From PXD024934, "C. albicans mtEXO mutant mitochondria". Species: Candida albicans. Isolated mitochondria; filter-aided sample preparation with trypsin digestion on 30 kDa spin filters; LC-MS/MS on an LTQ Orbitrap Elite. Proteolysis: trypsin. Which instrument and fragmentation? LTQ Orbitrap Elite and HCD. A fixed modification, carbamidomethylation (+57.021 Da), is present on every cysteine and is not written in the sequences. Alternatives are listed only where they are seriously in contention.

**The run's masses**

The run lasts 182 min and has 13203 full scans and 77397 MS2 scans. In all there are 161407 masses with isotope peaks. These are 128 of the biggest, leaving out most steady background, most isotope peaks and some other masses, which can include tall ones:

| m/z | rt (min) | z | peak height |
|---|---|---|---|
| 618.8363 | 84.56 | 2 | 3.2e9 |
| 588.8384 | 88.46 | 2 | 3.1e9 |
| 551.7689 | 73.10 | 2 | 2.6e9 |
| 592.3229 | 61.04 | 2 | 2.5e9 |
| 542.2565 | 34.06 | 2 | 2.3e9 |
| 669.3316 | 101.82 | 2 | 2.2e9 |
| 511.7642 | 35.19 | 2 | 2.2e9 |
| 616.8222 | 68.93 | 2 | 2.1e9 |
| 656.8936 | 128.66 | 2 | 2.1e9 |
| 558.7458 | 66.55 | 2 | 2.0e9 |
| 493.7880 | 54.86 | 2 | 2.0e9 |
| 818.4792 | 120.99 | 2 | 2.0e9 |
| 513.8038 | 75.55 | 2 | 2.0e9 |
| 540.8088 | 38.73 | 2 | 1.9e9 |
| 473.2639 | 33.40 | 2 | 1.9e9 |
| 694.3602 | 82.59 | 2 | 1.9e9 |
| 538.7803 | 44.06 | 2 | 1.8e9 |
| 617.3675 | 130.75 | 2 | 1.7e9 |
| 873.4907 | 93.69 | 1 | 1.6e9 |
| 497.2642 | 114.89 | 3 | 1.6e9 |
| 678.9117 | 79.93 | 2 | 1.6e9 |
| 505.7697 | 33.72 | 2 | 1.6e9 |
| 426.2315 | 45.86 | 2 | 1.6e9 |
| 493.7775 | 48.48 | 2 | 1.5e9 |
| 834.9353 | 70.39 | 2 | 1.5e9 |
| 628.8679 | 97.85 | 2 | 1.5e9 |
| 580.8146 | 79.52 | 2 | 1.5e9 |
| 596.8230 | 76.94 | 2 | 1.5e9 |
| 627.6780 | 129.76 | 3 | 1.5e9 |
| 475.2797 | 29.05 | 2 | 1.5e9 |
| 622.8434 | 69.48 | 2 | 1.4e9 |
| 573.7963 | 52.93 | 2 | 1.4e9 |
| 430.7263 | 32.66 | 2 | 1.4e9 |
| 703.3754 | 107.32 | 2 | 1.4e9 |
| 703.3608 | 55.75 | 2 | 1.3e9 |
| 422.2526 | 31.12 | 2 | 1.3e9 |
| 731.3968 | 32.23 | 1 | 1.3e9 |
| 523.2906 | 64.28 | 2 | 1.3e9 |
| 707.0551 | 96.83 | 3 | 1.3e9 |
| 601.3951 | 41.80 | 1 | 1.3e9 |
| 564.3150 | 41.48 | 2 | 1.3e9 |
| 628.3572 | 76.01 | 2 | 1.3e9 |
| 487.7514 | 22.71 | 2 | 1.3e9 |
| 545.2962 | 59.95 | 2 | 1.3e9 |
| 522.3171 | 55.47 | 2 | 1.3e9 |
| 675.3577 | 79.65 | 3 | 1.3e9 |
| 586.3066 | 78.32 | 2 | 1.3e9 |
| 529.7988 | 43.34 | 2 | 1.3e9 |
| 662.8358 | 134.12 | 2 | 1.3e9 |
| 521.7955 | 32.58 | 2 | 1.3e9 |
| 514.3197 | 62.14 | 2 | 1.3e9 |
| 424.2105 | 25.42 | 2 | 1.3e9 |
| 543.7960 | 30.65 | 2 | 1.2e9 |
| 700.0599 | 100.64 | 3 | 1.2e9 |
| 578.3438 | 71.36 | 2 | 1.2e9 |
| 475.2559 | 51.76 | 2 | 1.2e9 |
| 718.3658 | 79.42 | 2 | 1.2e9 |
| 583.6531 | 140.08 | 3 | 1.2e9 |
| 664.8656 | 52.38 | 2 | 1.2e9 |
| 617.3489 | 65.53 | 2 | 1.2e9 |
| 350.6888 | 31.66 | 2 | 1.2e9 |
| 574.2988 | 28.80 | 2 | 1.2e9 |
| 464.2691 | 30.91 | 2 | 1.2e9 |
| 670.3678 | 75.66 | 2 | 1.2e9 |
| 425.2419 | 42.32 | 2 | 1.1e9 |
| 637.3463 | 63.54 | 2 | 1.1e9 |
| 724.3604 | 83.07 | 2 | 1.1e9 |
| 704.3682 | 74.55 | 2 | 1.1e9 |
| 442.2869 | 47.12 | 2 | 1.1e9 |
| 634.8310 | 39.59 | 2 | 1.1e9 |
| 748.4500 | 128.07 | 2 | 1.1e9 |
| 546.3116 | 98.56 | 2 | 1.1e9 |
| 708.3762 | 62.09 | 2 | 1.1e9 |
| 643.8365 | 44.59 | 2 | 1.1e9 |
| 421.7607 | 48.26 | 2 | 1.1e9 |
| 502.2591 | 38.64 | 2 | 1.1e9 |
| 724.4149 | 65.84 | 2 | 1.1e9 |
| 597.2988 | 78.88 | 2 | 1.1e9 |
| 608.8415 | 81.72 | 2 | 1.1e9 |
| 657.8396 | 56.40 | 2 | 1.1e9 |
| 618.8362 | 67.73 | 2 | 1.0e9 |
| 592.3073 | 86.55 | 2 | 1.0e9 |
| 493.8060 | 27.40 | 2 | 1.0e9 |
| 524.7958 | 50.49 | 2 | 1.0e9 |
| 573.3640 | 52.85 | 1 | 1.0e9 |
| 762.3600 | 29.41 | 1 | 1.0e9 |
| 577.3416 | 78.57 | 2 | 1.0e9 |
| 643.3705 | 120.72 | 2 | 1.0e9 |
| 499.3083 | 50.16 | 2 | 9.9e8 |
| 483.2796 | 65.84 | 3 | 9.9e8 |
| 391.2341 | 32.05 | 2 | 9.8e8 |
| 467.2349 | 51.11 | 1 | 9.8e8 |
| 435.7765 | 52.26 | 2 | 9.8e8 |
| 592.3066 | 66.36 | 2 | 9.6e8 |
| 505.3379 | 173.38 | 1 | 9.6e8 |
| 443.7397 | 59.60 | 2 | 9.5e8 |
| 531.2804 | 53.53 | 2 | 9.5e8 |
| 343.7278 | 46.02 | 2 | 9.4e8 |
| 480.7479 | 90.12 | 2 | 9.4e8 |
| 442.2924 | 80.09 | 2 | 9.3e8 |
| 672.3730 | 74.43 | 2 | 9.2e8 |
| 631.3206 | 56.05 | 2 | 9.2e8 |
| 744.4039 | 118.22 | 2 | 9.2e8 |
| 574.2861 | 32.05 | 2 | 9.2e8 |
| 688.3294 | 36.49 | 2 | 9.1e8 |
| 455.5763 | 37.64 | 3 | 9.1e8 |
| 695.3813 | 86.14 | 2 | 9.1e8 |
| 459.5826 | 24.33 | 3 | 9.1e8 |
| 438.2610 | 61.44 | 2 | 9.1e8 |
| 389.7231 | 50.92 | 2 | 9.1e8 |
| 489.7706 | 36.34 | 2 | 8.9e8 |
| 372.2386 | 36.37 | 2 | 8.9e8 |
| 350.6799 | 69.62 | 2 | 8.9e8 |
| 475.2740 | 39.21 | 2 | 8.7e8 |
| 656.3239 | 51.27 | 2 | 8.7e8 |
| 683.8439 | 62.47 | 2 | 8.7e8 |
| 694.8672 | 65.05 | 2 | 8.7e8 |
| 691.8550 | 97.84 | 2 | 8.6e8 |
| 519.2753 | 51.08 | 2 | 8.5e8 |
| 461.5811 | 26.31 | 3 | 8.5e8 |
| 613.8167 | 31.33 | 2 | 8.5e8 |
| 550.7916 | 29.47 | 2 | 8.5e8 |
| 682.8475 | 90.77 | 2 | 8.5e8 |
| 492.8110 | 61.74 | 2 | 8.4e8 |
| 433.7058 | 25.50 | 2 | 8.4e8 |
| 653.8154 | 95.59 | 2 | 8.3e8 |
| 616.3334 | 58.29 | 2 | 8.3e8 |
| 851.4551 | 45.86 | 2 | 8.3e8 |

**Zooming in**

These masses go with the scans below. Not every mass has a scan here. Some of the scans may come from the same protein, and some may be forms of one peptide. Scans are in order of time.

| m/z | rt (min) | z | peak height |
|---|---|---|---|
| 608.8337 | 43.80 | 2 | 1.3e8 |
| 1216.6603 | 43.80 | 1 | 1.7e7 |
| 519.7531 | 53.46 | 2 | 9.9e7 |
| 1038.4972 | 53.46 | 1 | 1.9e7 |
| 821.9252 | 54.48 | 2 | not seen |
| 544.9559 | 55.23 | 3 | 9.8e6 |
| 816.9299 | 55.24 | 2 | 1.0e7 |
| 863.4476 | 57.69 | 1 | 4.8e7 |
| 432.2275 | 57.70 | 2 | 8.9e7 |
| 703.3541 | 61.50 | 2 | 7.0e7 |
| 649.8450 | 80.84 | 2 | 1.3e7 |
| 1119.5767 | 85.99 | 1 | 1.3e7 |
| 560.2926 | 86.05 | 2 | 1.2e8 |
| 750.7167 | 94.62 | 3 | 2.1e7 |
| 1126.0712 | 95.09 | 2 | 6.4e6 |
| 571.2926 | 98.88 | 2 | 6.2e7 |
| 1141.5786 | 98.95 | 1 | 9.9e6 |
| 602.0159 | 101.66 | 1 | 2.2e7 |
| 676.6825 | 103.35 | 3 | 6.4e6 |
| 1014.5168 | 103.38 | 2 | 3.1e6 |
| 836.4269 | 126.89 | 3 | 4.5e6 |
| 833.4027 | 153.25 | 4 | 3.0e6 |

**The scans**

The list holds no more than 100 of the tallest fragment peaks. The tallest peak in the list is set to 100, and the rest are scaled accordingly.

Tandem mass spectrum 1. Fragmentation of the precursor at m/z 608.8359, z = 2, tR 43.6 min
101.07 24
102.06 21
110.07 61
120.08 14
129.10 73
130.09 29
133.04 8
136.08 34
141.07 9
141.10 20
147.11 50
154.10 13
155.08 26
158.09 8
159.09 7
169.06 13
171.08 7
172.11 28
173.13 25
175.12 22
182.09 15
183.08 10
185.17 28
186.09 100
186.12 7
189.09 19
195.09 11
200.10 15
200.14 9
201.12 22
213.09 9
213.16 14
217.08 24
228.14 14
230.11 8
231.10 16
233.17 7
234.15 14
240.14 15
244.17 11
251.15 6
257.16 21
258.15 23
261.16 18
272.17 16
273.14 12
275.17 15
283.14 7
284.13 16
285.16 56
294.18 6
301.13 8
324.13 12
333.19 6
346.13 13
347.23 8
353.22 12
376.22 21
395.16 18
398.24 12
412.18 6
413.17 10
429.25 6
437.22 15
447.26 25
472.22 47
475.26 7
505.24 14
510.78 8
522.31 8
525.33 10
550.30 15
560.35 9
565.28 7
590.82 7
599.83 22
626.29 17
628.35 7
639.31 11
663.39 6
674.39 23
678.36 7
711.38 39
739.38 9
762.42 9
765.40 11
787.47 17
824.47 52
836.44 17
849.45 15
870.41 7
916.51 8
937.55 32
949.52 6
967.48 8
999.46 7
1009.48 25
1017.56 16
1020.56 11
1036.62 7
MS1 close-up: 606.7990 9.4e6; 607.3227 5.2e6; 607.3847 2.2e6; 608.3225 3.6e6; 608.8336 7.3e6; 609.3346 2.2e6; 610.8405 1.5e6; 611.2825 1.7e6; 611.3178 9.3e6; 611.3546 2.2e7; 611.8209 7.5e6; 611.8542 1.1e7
Marked peaks:
147.11,y1
275.17,y2
376.22,y3
447.26,y4
560.35,y5
674.39,y6
787.47,y7
916.51,y8
1017.56,y9
200.10,b2
129.10,y1-H2O
130.09,y1-NH3
257.16,y2-H2O
258.15,y2-NH3
429.25,y4-H2O
182.09,b2-H2O
183.08,b2-NH3
283.14,b3-H2O
284.13,b3-NH3
413.17,b4-NH3
639.31,b6-H2O
101.07,a1
172.11,a2
599.83,precursor-H2O^2
102.06,imm(E)
Peptide: QATELNIATQK (confidence 0.99)
Source protein: Large ribosomal subunit protein mL40 (CAALFM_C108520CA, Q59QC1)

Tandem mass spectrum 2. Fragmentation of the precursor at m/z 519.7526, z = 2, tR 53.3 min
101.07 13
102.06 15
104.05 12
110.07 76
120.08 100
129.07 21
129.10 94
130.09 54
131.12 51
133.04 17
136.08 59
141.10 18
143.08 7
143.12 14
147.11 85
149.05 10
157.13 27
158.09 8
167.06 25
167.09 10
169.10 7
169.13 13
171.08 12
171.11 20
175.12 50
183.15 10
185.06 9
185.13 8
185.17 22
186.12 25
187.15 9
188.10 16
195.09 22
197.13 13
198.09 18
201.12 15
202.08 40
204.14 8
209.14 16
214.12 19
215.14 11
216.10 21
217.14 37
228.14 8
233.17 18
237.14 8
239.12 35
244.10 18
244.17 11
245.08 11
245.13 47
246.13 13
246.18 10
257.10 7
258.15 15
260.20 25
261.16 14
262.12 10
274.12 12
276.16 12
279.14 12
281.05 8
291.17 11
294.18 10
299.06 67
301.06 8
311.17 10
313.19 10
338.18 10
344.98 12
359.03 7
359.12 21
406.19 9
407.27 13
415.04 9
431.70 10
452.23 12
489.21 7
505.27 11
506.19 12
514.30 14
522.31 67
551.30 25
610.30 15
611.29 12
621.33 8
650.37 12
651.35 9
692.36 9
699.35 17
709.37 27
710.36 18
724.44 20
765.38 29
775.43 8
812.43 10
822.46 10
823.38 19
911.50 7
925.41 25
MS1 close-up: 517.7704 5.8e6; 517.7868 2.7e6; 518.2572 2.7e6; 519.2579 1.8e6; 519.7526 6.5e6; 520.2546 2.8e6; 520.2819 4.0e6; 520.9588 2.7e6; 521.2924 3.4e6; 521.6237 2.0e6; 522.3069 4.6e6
Marked peaks:
147.11,y1
260.20,y2
407.27,y3
765.38,y6
925.41,y7
274.12,b2
129.10,y1-H2O
130.09,y1-NH3
505.27,y4-NH3
246.13,a2
102.06,imm(E)
120.08,imm(F)
133.04,imm(C(cam))
Peptide: LCNEDFIK (confidence 0.95)
Source protein: Large ribosomal subunit protein mL40 (CAALFM_C108520CA, Q59QC1)

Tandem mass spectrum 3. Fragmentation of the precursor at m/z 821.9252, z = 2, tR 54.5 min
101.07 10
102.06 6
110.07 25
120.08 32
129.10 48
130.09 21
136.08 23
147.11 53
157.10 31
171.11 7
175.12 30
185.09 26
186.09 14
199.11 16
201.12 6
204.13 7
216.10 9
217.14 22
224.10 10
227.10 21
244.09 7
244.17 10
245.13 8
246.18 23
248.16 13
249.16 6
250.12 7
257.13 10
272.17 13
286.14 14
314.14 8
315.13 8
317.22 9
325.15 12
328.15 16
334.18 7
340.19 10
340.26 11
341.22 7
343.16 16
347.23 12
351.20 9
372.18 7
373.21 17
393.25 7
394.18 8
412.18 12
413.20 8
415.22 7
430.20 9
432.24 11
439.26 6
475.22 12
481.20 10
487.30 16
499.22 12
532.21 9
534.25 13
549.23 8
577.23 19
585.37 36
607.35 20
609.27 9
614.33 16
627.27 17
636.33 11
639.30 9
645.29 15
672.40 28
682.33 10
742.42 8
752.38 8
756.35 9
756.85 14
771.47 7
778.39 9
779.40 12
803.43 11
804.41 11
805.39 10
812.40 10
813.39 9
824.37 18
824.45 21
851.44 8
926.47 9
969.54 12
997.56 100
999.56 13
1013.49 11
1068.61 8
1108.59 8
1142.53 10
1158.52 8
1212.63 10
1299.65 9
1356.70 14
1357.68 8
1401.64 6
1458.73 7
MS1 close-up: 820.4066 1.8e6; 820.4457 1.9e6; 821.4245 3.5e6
Marked peaks:
147.11,y1
246.18,y2
585.37,y5
672.40,y6
771.47,y7
997.56,y9
1356.70,y13
185.09,b2
286.14,b3
343.16,b4
430.20,b5
645.29,b7
129.10,y1-H2O
130.09,y1-NH3
1108.59,y10-NH3
325.15,b4-H2O
412.18,b5-H2O
499.22,b6-H2O
627.27,b7-H2O
157.10,a2
314.14,int. SPE
340.19,int. PEI
413.20,int. PEVS
439.26,int. PEIV
639.30,int. PEVSPE
101.07,imm(Q)
102.06,imm(E)
Peptide: SPTGSSQPEVSPEIVK picked at isotope +1 (confidence 0.99)
Source protein: Glutamyl-tRNA(Gln) amidotransferase subunit F, mitochondrial (GTF1, Q59X39)

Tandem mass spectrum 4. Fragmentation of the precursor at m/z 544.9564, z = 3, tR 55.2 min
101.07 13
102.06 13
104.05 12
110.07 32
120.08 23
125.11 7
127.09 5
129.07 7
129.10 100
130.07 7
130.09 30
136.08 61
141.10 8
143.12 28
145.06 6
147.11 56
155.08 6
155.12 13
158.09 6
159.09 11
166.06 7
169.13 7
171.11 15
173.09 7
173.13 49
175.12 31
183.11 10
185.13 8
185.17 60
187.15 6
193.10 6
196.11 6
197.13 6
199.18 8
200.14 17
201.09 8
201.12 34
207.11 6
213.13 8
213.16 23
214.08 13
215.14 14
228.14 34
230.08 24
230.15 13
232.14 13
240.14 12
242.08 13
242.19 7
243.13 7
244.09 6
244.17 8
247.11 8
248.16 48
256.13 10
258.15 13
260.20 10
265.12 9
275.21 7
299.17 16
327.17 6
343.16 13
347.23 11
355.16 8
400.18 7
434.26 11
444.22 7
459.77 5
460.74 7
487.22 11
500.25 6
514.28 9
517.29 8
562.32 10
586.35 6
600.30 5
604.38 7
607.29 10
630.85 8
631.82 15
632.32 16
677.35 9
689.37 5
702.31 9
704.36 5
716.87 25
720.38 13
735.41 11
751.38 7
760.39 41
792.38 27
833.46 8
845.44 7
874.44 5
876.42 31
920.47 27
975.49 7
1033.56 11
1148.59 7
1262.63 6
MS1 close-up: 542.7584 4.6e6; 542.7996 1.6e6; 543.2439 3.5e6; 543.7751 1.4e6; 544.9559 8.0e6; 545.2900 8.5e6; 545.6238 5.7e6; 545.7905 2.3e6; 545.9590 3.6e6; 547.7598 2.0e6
Marked peaks:
147.11,y1
248.16,y2
347.23,y3
434.26,y4
562.32,y5
677.35,y6
792.38,y7
920.47,y8
460.74,y8^2
1033.56,y9
517.29,y9^2
1148.59,y10
1262.63,y11
631.82,y11^2
716.87,y13^2
760.39,y14^2
201.12,b2
258.15,b3
600.30,b6
129.10,y1-H2O
130.09,y1-NH3
751.38,y14-H2O^2
183.11,b2-H2O
240.14,b3-H2O
173.13,a2
230.15,a3
343.16,int. LND
400.18,int. GLND
487.22,int. KDDQ
101.07,imm(Q)
632.32,y11^2 13C
Peptide: LSGLNDLKDDQSVTK (confidence 0.99)
Source protein: Glutamyl-tRNA(Gln) amidotransferase subunit F, mitochondrial (GTF1, Q59X39)

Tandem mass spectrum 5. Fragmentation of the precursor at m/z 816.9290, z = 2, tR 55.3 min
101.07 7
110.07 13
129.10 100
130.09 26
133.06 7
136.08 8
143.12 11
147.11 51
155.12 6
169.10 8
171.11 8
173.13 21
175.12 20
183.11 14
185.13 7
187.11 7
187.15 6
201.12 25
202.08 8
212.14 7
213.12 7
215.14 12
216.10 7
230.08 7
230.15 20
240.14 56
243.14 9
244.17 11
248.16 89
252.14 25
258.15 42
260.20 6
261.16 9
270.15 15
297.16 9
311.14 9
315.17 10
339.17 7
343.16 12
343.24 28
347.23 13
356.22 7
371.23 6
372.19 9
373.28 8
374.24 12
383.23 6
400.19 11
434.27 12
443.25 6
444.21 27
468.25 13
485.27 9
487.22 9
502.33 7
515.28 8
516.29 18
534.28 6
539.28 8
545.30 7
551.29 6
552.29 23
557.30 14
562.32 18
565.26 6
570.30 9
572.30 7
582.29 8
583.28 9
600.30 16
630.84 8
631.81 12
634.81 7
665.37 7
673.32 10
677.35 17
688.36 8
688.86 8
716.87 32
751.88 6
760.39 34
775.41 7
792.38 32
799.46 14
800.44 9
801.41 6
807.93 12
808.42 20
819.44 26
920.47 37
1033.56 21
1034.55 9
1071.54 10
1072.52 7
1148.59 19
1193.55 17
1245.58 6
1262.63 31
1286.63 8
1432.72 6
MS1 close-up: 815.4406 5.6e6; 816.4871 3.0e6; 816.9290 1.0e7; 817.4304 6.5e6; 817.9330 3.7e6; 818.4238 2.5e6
The same neutral mass as scan 4, in a different charge state and at about the same time. The peaks in common include that scan's y7, y8, y9, y10, y11, y11^2, y13^2 and y14^2.
Marked peaks:
147.11,y1
248.16,y2
347.23,y3
434.27,y4
562.32,y5
677.35,y6
792.38,y7
920.47,y8
1033.56,y9
1148.59,y10
1262.63,y11
631.81,y11^2
688.36,y12^2
716.87,y13^2
760.39,y14^2
201.12,b2
258.15,b3
371.23,b4
485.27,b5
600.30,b6
1071.54,b10
1286.63,b12
129.10,y1-H2O
130.09,y1-NH3
545.30,y5-NH3
751.88,y14-NH3^2
183.11,b2-H2O
240.14,b3-H2O
468.25,b5-NH3
582.29,b6-H2O
583.28,b6-NH3
634.81,b12-H2O^2
173.13,a2
230.15,a3
343.24,a4
572.30,a6
807.93,precursor-H2O^2
808.42,precursor-NH3^2
143.12,int. GL-CO
169.10,int. SV-H2O
171.11,int. GL
187.11,int. SV
202.08,int. ND-CO
216.10,int. QS
230.08,int. ND
297.16,int. QSV-H2O
315.17,int. QSV
343.16,int. LND
372.19,int. SGLN
400.19,int. GLND
487.22,int. KDDQ
101.07,imm(Q)
688.86,y12^2 13C
Peptide: LSGLNDLKDDQSVTK (confidence 0.99)
Source protein: Glutamyl-tRNA(Gln) amidotransferase subunit F, mitochondrial (GTF1, Q59X39)

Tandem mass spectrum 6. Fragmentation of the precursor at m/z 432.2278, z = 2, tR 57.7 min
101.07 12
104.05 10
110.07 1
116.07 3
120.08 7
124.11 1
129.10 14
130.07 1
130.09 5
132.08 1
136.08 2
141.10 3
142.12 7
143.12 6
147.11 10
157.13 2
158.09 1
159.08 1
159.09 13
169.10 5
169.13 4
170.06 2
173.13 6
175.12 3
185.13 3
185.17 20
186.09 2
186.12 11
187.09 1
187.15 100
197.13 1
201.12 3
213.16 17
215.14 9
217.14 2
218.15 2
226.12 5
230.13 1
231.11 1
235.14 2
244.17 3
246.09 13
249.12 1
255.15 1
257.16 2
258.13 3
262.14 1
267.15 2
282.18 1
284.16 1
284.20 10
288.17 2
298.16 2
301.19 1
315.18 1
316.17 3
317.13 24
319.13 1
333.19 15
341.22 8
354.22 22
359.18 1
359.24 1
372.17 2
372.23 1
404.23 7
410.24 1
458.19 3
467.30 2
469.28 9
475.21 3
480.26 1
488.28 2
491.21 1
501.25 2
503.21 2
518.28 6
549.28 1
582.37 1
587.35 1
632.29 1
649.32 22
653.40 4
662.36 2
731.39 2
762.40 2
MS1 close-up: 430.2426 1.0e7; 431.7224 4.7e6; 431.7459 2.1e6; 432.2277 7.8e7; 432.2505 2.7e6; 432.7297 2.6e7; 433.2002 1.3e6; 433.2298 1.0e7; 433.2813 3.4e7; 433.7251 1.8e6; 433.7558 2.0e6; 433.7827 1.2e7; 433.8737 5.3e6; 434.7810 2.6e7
Marked peaks:
147.11,y1
333.19,y2
404.23,y3
518.28,y4
649.32,y5
762.40,y6
215.14,b2
129.10,y1-H2O
130.09,y1-NH3
315.18,y2-H2O
316.17,y2-NH3
501.25,y4-NH3
632.29,y5-NH3
197.13,b2-H2O
187.15,a2
158.09,int. NA-CO
186.09,int. NA
230.13,int. AW-CO
246.09,int. MN
258.13,int. AW
317.13,int. MNA
359.18,int. IMN
372.17,int. NAW
503.21,int. MNAW
104.05,imm(M)
159.09,imm(W)
Peptide: TIMNAWK (confidence 0.99)
Source protein: Large ribosomal subunit protein mL40 (CAALFM_C108520CA, Q59QC1)

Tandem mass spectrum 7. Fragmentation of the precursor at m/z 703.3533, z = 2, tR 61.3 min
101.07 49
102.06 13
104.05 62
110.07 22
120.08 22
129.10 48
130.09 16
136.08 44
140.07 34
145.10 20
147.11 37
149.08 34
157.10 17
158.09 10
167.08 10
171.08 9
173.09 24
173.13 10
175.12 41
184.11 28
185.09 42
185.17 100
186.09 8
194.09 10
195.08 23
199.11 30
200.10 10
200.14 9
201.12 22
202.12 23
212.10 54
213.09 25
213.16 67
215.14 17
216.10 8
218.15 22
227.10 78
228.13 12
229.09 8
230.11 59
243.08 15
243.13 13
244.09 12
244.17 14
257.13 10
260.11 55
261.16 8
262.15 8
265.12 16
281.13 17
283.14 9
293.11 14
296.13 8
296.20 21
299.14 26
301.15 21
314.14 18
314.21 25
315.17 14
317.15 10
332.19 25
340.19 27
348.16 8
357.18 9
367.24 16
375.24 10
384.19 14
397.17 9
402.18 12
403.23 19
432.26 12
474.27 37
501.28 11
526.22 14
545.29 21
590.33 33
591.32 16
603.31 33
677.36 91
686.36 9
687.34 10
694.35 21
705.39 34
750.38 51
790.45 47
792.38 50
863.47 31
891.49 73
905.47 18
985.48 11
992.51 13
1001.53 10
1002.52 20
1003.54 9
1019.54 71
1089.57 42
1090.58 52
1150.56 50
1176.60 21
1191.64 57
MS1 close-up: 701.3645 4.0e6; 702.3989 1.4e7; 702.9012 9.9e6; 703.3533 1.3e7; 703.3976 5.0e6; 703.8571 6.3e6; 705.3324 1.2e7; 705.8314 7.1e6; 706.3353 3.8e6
Marked peaks:
147.11,y1
218.15,y2
332.19,y3
403.23,y4
474.27,y5
603.31,y6
750.38,y7
863.47,y8
992.51,y9
1089.57,y10
545.29,y10^2
1176.60,y11
230.11,b2
317.15,b3
129.10,y1-H2O
130.09,y1-NH3
200.14,y2-H2O
201.12,y2-NH3
315.17,y3-NH3
212.10,b2-H2O
213.09,b2-NH3
299.14,b3-H2O
397.17,b4-NH3
526.22,b5-NH3
985.48,b9-H2O
101.07,a1
202.12,a2
694.35,precursor-H2O^2
257.13,int. AAN
296.13,int. SPE-H2O
314.14,int. SPE
340.19,int. PEL
348.16,int. FEA
687.34,int. PELFEA
102.06,imm(E)
120.08,imm(F)
Peptide: QTSPELFEAANAK (confidence 0.99)
Source protein: Large ribosomal subunit protein mL40 (CAALFM_C108520CA, Q59QC1)
Apparently also in the isolation window: IVTAQTISGTGSLR [z=2] - y1 175.12, b2 213.16, b3 314.21, y3 375.24, y4 432.26, y6 590.33, y7 677.36, y8 790.45, y9 891.49, y12 1191.64

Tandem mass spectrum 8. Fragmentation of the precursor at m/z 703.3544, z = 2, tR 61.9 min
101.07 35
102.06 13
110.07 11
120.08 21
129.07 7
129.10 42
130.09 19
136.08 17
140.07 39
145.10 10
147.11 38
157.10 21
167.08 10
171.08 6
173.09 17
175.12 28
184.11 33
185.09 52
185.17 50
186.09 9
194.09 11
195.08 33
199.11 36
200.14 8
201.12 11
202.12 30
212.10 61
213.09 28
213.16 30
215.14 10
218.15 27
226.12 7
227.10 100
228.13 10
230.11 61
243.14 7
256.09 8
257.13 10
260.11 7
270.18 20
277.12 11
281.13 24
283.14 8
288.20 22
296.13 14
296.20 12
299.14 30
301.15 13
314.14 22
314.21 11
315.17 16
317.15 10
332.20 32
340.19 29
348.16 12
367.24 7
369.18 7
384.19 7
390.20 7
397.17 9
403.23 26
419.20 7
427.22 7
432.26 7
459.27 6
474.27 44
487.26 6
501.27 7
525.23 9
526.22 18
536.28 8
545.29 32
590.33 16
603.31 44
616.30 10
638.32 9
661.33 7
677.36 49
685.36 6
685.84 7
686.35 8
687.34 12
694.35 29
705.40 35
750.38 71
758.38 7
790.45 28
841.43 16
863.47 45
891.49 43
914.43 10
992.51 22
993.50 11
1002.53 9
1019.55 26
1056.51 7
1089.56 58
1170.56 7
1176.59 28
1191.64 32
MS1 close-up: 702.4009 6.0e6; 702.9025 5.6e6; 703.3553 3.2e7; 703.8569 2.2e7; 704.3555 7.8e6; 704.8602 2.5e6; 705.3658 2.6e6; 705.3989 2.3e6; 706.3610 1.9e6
Same precursor as scan 7. Recurring here: scan 7's y5, y6, y7, y8, y9, y10, y10^2 and y11.
Marked peaks:
147.11,y1
218.15,y2
332.20,y3
403.23,y4
474.27,y5
603.31,y6
750.38,y7
863.47,y8
992.51,y9
1089.56,y10
545.29,y10^2
1176.59,y11
230.11,b2
317.15,b3
129.10,y1-H2O
130.09,y1-NH3
200.14,y2-H2O
201.12,y2-NH3
315.17,y3-NH3
536.28,y10-H2O^2
212.10,b2-H2O
213.09,b2-NH3
299.14,b3-H2O
397.17,b4-NH3
525.23,b5-H2O
526.22,b5-NH3
638.32,b6-H2O
914.43,b8-H2O
1056.51,b10-H2O
1170.56,b11-H2O
101.07,a1
202.12,a2
694.35,precursor-H2O^2
157.10,int. SP-CO
167.08,int. SP-H2O
185.09,int. SP
186.09,int. AN
199.11,int. PE-CO
215.14,int. EL-CO
227.10,int. PE
243.14,int. EL
257.13,int. AAN
277.12,int. FE
296.13,int. SPE-H2O
314.14,int. SPE
340.19,int. PEL
348.16,int. FEA
390.20,int. ELF
419.20,int. FEAA
427.22,int. SPEL
487.26,int. PELF
616.30,int. PELFE
687.34,int. PELFEA
102.06,imm(E)
120.08,imm(F)
Peptide: QTSPELFEAANAK (confidence 0.99)
Source protein: Large ribosomal subunit protein mL40 (CAALFM_C108520CA, Q59QC1)
Apparently also in the isolation window: IVTAQTISGTGSLR [z=2] - y1 175.12, b2 213.16, y2 288.20, b3 314.21, y4 432.26, y7 677.36, y8 790.45, y9 891.49, y10 1019.55, y12 1191.64

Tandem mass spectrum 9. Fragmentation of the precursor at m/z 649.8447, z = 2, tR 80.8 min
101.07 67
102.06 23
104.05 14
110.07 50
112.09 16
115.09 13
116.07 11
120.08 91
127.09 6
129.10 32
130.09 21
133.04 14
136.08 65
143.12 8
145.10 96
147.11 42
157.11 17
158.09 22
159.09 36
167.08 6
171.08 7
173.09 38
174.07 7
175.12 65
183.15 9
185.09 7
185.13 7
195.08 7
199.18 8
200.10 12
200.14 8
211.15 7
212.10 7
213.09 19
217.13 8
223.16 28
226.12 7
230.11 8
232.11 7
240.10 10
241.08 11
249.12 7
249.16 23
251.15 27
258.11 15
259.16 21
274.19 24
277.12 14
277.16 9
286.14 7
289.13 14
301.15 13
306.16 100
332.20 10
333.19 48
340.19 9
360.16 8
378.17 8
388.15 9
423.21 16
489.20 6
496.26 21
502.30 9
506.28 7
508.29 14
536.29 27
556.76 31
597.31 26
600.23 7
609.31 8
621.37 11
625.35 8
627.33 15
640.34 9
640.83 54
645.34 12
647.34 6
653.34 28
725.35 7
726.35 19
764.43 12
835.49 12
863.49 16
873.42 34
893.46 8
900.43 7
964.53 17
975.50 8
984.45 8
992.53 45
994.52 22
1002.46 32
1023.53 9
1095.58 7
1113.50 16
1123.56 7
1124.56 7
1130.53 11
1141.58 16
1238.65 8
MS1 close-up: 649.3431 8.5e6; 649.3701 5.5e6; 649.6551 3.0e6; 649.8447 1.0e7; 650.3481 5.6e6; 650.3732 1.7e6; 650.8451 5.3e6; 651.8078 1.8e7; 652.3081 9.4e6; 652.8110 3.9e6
Marked peaks:
175.12,y1
306.16,y2
645.34,y5
893.46,y7
994.52,y8
1141.58,y9
506.28,b4
653.34,b5
863.49,b7
992.53,b8
1123.56,b9
157.11,y1-H2O
158.09,y1-NH3
289.13,y2-NH3
627.33,y5-H2O
975.50,b8-NH3
625.35,a5
835.49,a7
964.53,a8
1095.58,a9
640.34,precursor-H2O^2
640.83,precursor-NH3^2
340.19,int. PIE
102.06,imm(E)
104.05,imm(M)
112.09,imm(R-NH3)
120.08,imm(F)
1124.56,b9 13C
Peptide: RFTTFPIEMR picked at isotope +1 (confidence 0.99)
Source protein: Large ribosomal subunit protein mL40 (CAALFM_C108520CA, Q59QC1)

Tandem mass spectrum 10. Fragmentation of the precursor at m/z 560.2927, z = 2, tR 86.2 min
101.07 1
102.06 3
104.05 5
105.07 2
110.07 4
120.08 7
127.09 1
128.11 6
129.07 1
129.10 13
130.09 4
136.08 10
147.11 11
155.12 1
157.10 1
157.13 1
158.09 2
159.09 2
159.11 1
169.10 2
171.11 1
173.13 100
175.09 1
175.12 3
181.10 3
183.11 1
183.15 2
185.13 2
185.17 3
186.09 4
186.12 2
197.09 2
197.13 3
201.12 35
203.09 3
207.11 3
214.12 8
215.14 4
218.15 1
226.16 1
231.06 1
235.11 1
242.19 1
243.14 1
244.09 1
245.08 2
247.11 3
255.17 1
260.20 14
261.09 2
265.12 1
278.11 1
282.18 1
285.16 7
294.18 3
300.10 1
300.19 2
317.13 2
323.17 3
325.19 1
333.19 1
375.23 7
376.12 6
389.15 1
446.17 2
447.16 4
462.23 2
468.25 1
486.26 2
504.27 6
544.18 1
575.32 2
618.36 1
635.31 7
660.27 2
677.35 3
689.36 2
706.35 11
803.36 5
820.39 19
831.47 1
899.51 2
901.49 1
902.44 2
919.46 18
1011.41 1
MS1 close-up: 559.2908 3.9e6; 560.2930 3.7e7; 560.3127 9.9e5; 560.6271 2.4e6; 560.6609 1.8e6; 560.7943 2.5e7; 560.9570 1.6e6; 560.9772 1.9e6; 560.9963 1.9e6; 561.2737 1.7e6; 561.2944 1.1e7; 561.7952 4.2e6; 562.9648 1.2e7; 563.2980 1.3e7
Marked peaks:
147.11,y1
260.20,y2
375.23,y3
504.27,y4
635.31,y5
706.35,y6
820.39,y7
919.46,y8
201.12,b2
300.19,b3
129.10,y1-H2O
130.09,y1-NH3
242.19,y2-H2O
486.26,y4-H2O
803.36,y7-NH3
183.11,b2-H2O
282.18,b3-H2O
468.25,b5-NH3
173.13,a2
158.09,int. NA-CO
175.09,int. AM-CO
186.09,int. NA
186.12,int. VN-CO
203.09,int. AM
214.12,int. VN
245.08,int. ED
261.09,int. ME
285.16,int. VNA
317.13,int. NAM
376.12,int. MED
446.17,int. NAME
447.16,int. AMED
102.06,imm(E)
104.05,imm(M)
Peptide: SIVNAMEDLK (confidence 0.99)
Source protein: Large ribosomal subunit protein mL40 (CAALFM_C108520CA, Q59QC1)
Apparently also in the isolation window: GVENYNVPLNIEASR [z=3] - b2 157.10, y1 175.12, y4 462.23, y5 575.32, y6 689.36, y8 899.51

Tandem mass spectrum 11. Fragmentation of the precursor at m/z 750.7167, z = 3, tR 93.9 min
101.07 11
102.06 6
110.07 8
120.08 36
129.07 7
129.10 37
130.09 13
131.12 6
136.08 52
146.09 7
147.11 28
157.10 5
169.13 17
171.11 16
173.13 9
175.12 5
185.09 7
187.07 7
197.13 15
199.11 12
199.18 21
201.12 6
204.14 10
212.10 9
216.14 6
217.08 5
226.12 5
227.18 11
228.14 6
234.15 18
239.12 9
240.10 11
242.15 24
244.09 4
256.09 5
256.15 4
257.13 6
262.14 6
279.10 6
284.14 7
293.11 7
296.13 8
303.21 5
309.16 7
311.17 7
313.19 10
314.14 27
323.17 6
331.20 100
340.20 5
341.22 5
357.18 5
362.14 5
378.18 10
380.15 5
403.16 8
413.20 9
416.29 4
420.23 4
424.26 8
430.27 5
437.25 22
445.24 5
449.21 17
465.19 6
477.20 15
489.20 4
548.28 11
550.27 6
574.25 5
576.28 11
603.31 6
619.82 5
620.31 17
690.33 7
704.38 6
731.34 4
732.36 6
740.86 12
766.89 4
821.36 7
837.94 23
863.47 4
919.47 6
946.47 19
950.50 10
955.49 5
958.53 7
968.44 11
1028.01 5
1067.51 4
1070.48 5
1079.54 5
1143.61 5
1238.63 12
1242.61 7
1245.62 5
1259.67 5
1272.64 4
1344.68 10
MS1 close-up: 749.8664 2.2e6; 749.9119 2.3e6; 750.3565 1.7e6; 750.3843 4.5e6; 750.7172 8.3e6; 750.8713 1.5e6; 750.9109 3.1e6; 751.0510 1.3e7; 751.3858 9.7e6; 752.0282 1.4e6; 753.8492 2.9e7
Marked peaks:
147.11,y1
234.15,y2
331.20,y3
430.27,y4
955.49,y8
1238.63,y10
619.82,y10^2
837.94,y14^2
919.47,y15^2
197.13,b2
413.20,b4
576.28,b5
129.10,y1-H2O
130.09,y1-NH3
216.14,y2-H2O
313.19,y3-H2O
157.10,y3-H2O^2
169.13,a2
548.28,a5
296.13,int. PTD-H2O
309.16,int. PPN
314.14,int. PTD
340.20,int. PNK
362.14,int. TDY-H2O
380.15,int. TDY
437.25,int. PPNK
477.20,int. PTDY
574.25,int. PTDYP
120.08,imm(F)
136.08,imm(Y)
Peptide: VPTDYPPNKPWTYNFVPSK (confidence 0.99)
Source protein: Large ribosomal subunit protein mL40 (CAALFM_C108520CA, Q59QC1)

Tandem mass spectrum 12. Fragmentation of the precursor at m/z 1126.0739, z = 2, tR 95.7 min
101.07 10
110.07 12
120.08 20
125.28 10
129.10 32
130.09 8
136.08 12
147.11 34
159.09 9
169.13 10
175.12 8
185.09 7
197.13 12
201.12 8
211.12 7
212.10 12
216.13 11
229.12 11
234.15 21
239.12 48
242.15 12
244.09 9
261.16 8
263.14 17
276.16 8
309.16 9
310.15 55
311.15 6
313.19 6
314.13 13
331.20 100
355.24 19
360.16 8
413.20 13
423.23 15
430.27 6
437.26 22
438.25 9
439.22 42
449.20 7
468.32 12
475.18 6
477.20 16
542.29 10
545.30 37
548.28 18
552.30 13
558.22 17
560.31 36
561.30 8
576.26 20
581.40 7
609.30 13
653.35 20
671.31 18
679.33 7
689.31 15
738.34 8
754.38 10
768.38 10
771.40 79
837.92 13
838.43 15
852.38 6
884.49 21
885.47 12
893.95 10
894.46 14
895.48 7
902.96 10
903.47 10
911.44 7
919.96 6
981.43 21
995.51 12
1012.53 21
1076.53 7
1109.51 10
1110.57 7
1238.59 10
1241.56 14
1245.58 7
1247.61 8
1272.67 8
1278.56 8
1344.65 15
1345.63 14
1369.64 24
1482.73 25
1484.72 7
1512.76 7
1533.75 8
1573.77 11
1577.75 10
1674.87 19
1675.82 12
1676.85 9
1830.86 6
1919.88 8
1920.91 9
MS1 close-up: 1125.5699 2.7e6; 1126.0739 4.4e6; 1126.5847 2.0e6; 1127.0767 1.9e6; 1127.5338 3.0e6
Relative to scan 11, the neutral mass is about 1.00 Da heavier. The peaks in common include that scan's b2, b4, b5, y1, y2, y3 and y4. Moved by the same mass, divided by the ion's charge: that scan's y14^2 to 838.43, y15^2 to 919.96.
Marked peaks:
147.11,y1
234.15,y2
331.20,y3
430.27,y4
1675.82,y14
838.43,y14^2
919.96,y15^2
1076.53,y18^2
197.13,b2
413.20,b4
576.26,b5
1012.53,b9
911.44,b15^2
1920.91,b16
129.10,y1-H2O
130.09,y1-NH3
216.13,y2-H2O
313.19,y3-H2O
560.31,y5-NH3
169.13,a2
548.28,a5
309.16,int. PPN
314.13,int. PTD
477.20,int. PTDY
120.08,imm(F)
136.08,imm(Y)
159.09,imm(W)
Peptide: VPTDYPPNKPWTYN(+0.98)FVPSK (confidence 0.60); alternatively VPTDYPPN(+0.98)KPWTYNFVPSK (confidence 0.20); alternatively VPTDYPPNKPWTYNFVPSK picked at isotope +1 (confidence 0.10)
The 1 Da shift has two readings: isotope or deamidation.
Source protein: Large ribosomal subunit protein mL40 (CAALFM_C108520CA, Q59QC1)

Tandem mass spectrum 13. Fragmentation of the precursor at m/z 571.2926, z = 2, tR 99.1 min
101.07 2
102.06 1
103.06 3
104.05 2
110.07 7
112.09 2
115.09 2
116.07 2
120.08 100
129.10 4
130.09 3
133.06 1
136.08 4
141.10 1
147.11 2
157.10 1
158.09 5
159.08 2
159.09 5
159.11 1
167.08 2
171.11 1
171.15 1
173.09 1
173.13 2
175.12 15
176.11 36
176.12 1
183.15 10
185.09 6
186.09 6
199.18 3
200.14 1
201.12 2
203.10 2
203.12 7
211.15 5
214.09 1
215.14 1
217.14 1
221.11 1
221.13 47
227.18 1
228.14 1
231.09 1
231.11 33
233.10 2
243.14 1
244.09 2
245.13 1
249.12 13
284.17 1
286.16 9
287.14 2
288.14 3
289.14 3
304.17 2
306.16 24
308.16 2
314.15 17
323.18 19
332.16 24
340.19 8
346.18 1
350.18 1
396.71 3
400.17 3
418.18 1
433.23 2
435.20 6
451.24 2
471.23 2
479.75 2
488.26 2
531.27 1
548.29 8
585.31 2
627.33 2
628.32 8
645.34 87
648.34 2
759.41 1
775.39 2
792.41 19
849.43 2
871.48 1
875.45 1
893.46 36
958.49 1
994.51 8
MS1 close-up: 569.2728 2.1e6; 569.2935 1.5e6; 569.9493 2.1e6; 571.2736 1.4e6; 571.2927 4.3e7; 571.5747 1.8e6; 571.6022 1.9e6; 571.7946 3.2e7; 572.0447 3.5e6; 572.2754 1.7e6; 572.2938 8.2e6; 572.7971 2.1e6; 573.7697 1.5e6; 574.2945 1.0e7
Marked peaks:
175.12,y1
306.16,y2
435.20,y3
548.29,y4
645.34,y5
323.18,y5^2
792.41,y6
396.71,y6^2
893.46,y7
994.51,y8
249.12,b2
350.18,b3
158.09,y1-NH3
289.14,y2-NH3
418.18,y3-NH3
531.27,y4-NH3
627.33,y5-H2O
628.32,y5-NH3
775.39,y6-NH3
875.45,y7-H2O
231.11,b2-H2O
332.16,b3-H2O
221.13,a2
183.15,int. PI-CO
185.09,int. TT-H2O
203.10,int. TT
211.15,int. PI
215.14,int. IE-CO
217.14,int. FP-CO
243.14,int. IE
245.13,int. FP
340.19,int. PIE
346.18,int. TFP
471.23,int. PIEM
102.06,imm(E)
104.05,imm(M)
112.09,imm(R-NH3)
120.08,imm(F)
Peptide: FTTFPIEMR (confidence 0.99)
Source protein: Large ribosomal subunit protein mL40 (CAALFM_C108520CA, Q59QC1)

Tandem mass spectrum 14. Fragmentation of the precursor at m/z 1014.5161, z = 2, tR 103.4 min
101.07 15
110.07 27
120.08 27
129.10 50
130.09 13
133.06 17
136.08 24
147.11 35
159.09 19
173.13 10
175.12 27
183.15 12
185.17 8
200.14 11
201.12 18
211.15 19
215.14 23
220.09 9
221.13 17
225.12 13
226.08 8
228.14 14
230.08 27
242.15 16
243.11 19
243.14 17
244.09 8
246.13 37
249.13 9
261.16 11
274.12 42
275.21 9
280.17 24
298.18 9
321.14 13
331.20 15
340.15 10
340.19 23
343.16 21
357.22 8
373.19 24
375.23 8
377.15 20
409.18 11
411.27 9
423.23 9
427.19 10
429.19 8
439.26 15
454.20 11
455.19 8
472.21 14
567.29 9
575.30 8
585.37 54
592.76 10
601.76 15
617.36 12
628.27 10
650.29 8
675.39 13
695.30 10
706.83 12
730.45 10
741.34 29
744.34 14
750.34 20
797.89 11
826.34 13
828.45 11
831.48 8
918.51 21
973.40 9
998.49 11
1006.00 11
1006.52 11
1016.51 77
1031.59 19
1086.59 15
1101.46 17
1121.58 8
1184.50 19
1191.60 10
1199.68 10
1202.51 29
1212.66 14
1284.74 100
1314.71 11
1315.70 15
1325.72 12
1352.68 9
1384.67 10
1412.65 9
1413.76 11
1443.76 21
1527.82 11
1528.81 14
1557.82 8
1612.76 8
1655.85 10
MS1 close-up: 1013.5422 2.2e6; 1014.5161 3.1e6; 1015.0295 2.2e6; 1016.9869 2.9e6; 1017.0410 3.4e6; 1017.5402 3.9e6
Marked peaks:
147.11,y1
275.21,y2
617.36,y5
730.45,y6
1086.59,y9
1199.68,y10
1314.71,y11
1443.76,y12
243.14,b2
472.21,b4
129.10,y1-H2O
130.09,y1-NH3
225.12,b2-H2O
340.15,b3-H2O
454.20,b4-H2O
455.19,b4-NH3
567.29,b5-H2O
215.14,a2
1006.00,precursor-NH3^2
101.07,imm(Q)
1315.70,y11 13C
Peptide: EIDNLEDLNNQLNDLKK (confidence 0.90)
Source protein: RING-CH-type domain-containing protein (CAALFM_C307030CA, Q5ADP4)

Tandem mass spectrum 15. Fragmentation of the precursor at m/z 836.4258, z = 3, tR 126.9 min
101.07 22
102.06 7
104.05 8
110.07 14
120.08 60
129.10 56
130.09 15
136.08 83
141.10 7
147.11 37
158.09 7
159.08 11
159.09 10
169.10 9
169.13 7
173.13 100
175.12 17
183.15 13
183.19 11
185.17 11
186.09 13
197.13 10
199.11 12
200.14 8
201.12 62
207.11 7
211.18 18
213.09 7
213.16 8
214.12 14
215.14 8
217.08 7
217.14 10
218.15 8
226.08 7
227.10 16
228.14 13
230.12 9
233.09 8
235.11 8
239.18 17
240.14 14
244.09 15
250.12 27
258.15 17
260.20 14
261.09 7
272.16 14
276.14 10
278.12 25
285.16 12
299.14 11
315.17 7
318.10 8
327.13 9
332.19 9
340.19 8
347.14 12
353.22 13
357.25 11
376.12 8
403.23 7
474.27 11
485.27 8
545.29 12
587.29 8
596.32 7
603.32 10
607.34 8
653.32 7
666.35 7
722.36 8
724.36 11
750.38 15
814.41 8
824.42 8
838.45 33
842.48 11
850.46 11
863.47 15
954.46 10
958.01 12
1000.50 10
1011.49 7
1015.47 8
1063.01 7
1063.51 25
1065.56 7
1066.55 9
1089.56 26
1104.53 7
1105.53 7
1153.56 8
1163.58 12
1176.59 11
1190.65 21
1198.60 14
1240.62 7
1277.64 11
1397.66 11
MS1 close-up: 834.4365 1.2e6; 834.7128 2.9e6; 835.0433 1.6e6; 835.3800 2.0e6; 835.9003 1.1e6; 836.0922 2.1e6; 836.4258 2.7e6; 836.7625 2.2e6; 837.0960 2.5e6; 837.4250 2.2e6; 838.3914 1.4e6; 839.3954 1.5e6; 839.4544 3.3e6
Marked peaks:
147.11,y1
218.15,y2
332.19,y3
403.23,y4
474.27,y5
603.32,y6
750.38,y7
863.47,y8
1089.56,y10
545.29,y10^2
1176.59,y11
1277.64,y12
1011.49,y18^2
1153.56,y21^2
201.12,b2
485.27,b5
129.10,y1-H2O
130.09,y1-NH3
200.14,y2-H2O
315.17,y3-NH3
173.13,a2
285.16,int. VNA
340.19,int. PEL
376.12,int. MED
101.07,imm(Q)
102.06,imm(E)
104.05,imm(M)
120.08,imm(F)
Peptide: SIVNAMEDLKQTSPELFEAANAK picked at isotope +1 (confidence 0.98)
Source protein: Large ribosomal subunit protein mL40 (CAALFM_C108520CA, Q59QC1)

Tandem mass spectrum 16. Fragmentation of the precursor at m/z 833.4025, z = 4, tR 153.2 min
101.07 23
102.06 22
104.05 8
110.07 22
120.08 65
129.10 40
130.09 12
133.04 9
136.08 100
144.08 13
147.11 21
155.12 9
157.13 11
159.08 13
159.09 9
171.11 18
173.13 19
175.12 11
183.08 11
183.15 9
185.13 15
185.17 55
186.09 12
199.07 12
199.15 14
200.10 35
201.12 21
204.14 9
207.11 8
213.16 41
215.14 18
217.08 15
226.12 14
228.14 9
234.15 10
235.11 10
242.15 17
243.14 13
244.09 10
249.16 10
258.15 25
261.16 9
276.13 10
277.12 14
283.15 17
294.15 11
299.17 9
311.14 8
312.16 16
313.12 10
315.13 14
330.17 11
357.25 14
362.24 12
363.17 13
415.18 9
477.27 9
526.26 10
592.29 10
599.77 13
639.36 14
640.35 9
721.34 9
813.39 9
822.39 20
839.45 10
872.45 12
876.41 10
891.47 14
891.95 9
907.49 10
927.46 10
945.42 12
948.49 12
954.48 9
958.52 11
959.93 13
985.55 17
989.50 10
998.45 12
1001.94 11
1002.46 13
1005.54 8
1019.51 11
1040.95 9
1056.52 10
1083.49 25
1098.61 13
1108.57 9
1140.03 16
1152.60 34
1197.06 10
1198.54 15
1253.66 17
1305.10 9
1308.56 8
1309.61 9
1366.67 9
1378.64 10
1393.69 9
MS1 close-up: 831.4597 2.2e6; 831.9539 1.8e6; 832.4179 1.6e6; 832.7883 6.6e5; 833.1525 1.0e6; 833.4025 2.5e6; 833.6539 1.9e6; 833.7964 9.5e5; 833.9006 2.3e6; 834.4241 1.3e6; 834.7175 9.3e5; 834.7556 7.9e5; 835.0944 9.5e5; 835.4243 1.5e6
Marked peaks: none made
Peptide: no peptide assigned

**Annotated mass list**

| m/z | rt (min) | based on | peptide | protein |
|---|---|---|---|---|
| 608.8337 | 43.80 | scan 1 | QATELNIATQK | Large ribosomal subunit protein mL40 (Q59QC1) |
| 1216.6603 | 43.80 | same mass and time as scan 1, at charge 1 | QATELNIATQK | Large ribosomal subunit protein mL40 (Q59QC1) |
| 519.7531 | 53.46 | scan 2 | LCNEDFIK | Large ribosomal subunit protein mL40 (Q59QC1) |
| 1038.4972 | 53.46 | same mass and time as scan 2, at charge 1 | LCNEDFIK | Large ribosomal subunit protein mL40 (Q59QC1) |
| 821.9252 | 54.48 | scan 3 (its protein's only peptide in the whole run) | SPTGSSQPEVSPEIVK picked at isotope +1 | GTF1 (rests on one peptide) |
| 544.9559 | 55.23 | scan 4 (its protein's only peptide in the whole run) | LSGLNDLKDDQSVTK | GTF1 (rests on one peptide) |
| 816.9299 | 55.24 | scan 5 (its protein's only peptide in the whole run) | LSGLNDLKDDQSVTK | GTF1 (rests on one peptide) |
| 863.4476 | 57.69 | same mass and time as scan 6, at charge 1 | TIMNAWK | Large ribosomal subunit protein mL40 (Q59QC1) |
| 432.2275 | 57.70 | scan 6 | TIMNAWK | Large ribosomal subunit protein mL40 (Q59QC1) |
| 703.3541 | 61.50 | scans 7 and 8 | QTSPELFEAANAK | Large ribosomal subunit protein mL40 (Q59QC1) |
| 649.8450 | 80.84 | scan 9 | RFTTFPIEMR picked at isotope +1 | Large ribosomal subunit protein mL40 (Q59QC1) |
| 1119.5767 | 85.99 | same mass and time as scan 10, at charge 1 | SIVNAMEDLK | Large ribosomal subunit protein mL40 (Q59QC1) |
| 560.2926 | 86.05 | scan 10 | SIVNAMEDLK | Large ribosomal subunit protein mL40 (Q59QC1) |
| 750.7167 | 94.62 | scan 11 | VPTDYPPNKPWTYNFVPSK | Large ribosomal subunit protein mL40 (Q59QC1) |
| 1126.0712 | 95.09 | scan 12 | VPTDYPPNKPWTYN(+0.98)FVPSK (uncertain) | Large ribosomal subunit protein mL40 (Q59QC1) |
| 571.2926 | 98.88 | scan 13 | FTTFPIEMR | Large ribosomal subunit protein mL40 (Q59QC1) |
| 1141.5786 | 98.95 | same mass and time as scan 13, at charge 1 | FTTFPIEMR | Large ribosomal subunit protein mL40 (Q59QC1) |
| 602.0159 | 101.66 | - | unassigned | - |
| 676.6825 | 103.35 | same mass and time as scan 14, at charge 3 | EIDNLEDLNNQLNDLKK | RING-CH-type domain-containing protein (Q5ADP4) |
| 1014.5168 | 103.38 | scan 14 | EIDNLEDLNNQLNDLKK | RING-CH-type domain-containing protein (Q5ADP4) |
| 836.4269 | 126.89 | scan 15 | SIVNAMEDLKQTSPELFEAANAK picked at isotope +1 | Large ribosomal subunit protein mL40 (Q59QC1) |
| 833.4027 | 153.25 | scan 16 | unassigned | - |

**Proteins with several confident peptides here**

- Scans 1, 2, 6, 7, 8, 9, 10, 11, 12, 13 and 15: 9 peptides of Large ribosomal subunit protein mL40 (CAALFM_C108520CA, Q59QC1). These scans cover residues 24-34, 54-61, 64-70, 90-112 and 116-144 of its 147 residues.
- Scans 3, 4 and 5: 2 peptides of Glutamyl-tRNA(Gln) amidotransferase subunit F, mitochondrial (GTF1, Q59X39). These scans cover residues 45-60 and 65-79 of its 165 residues.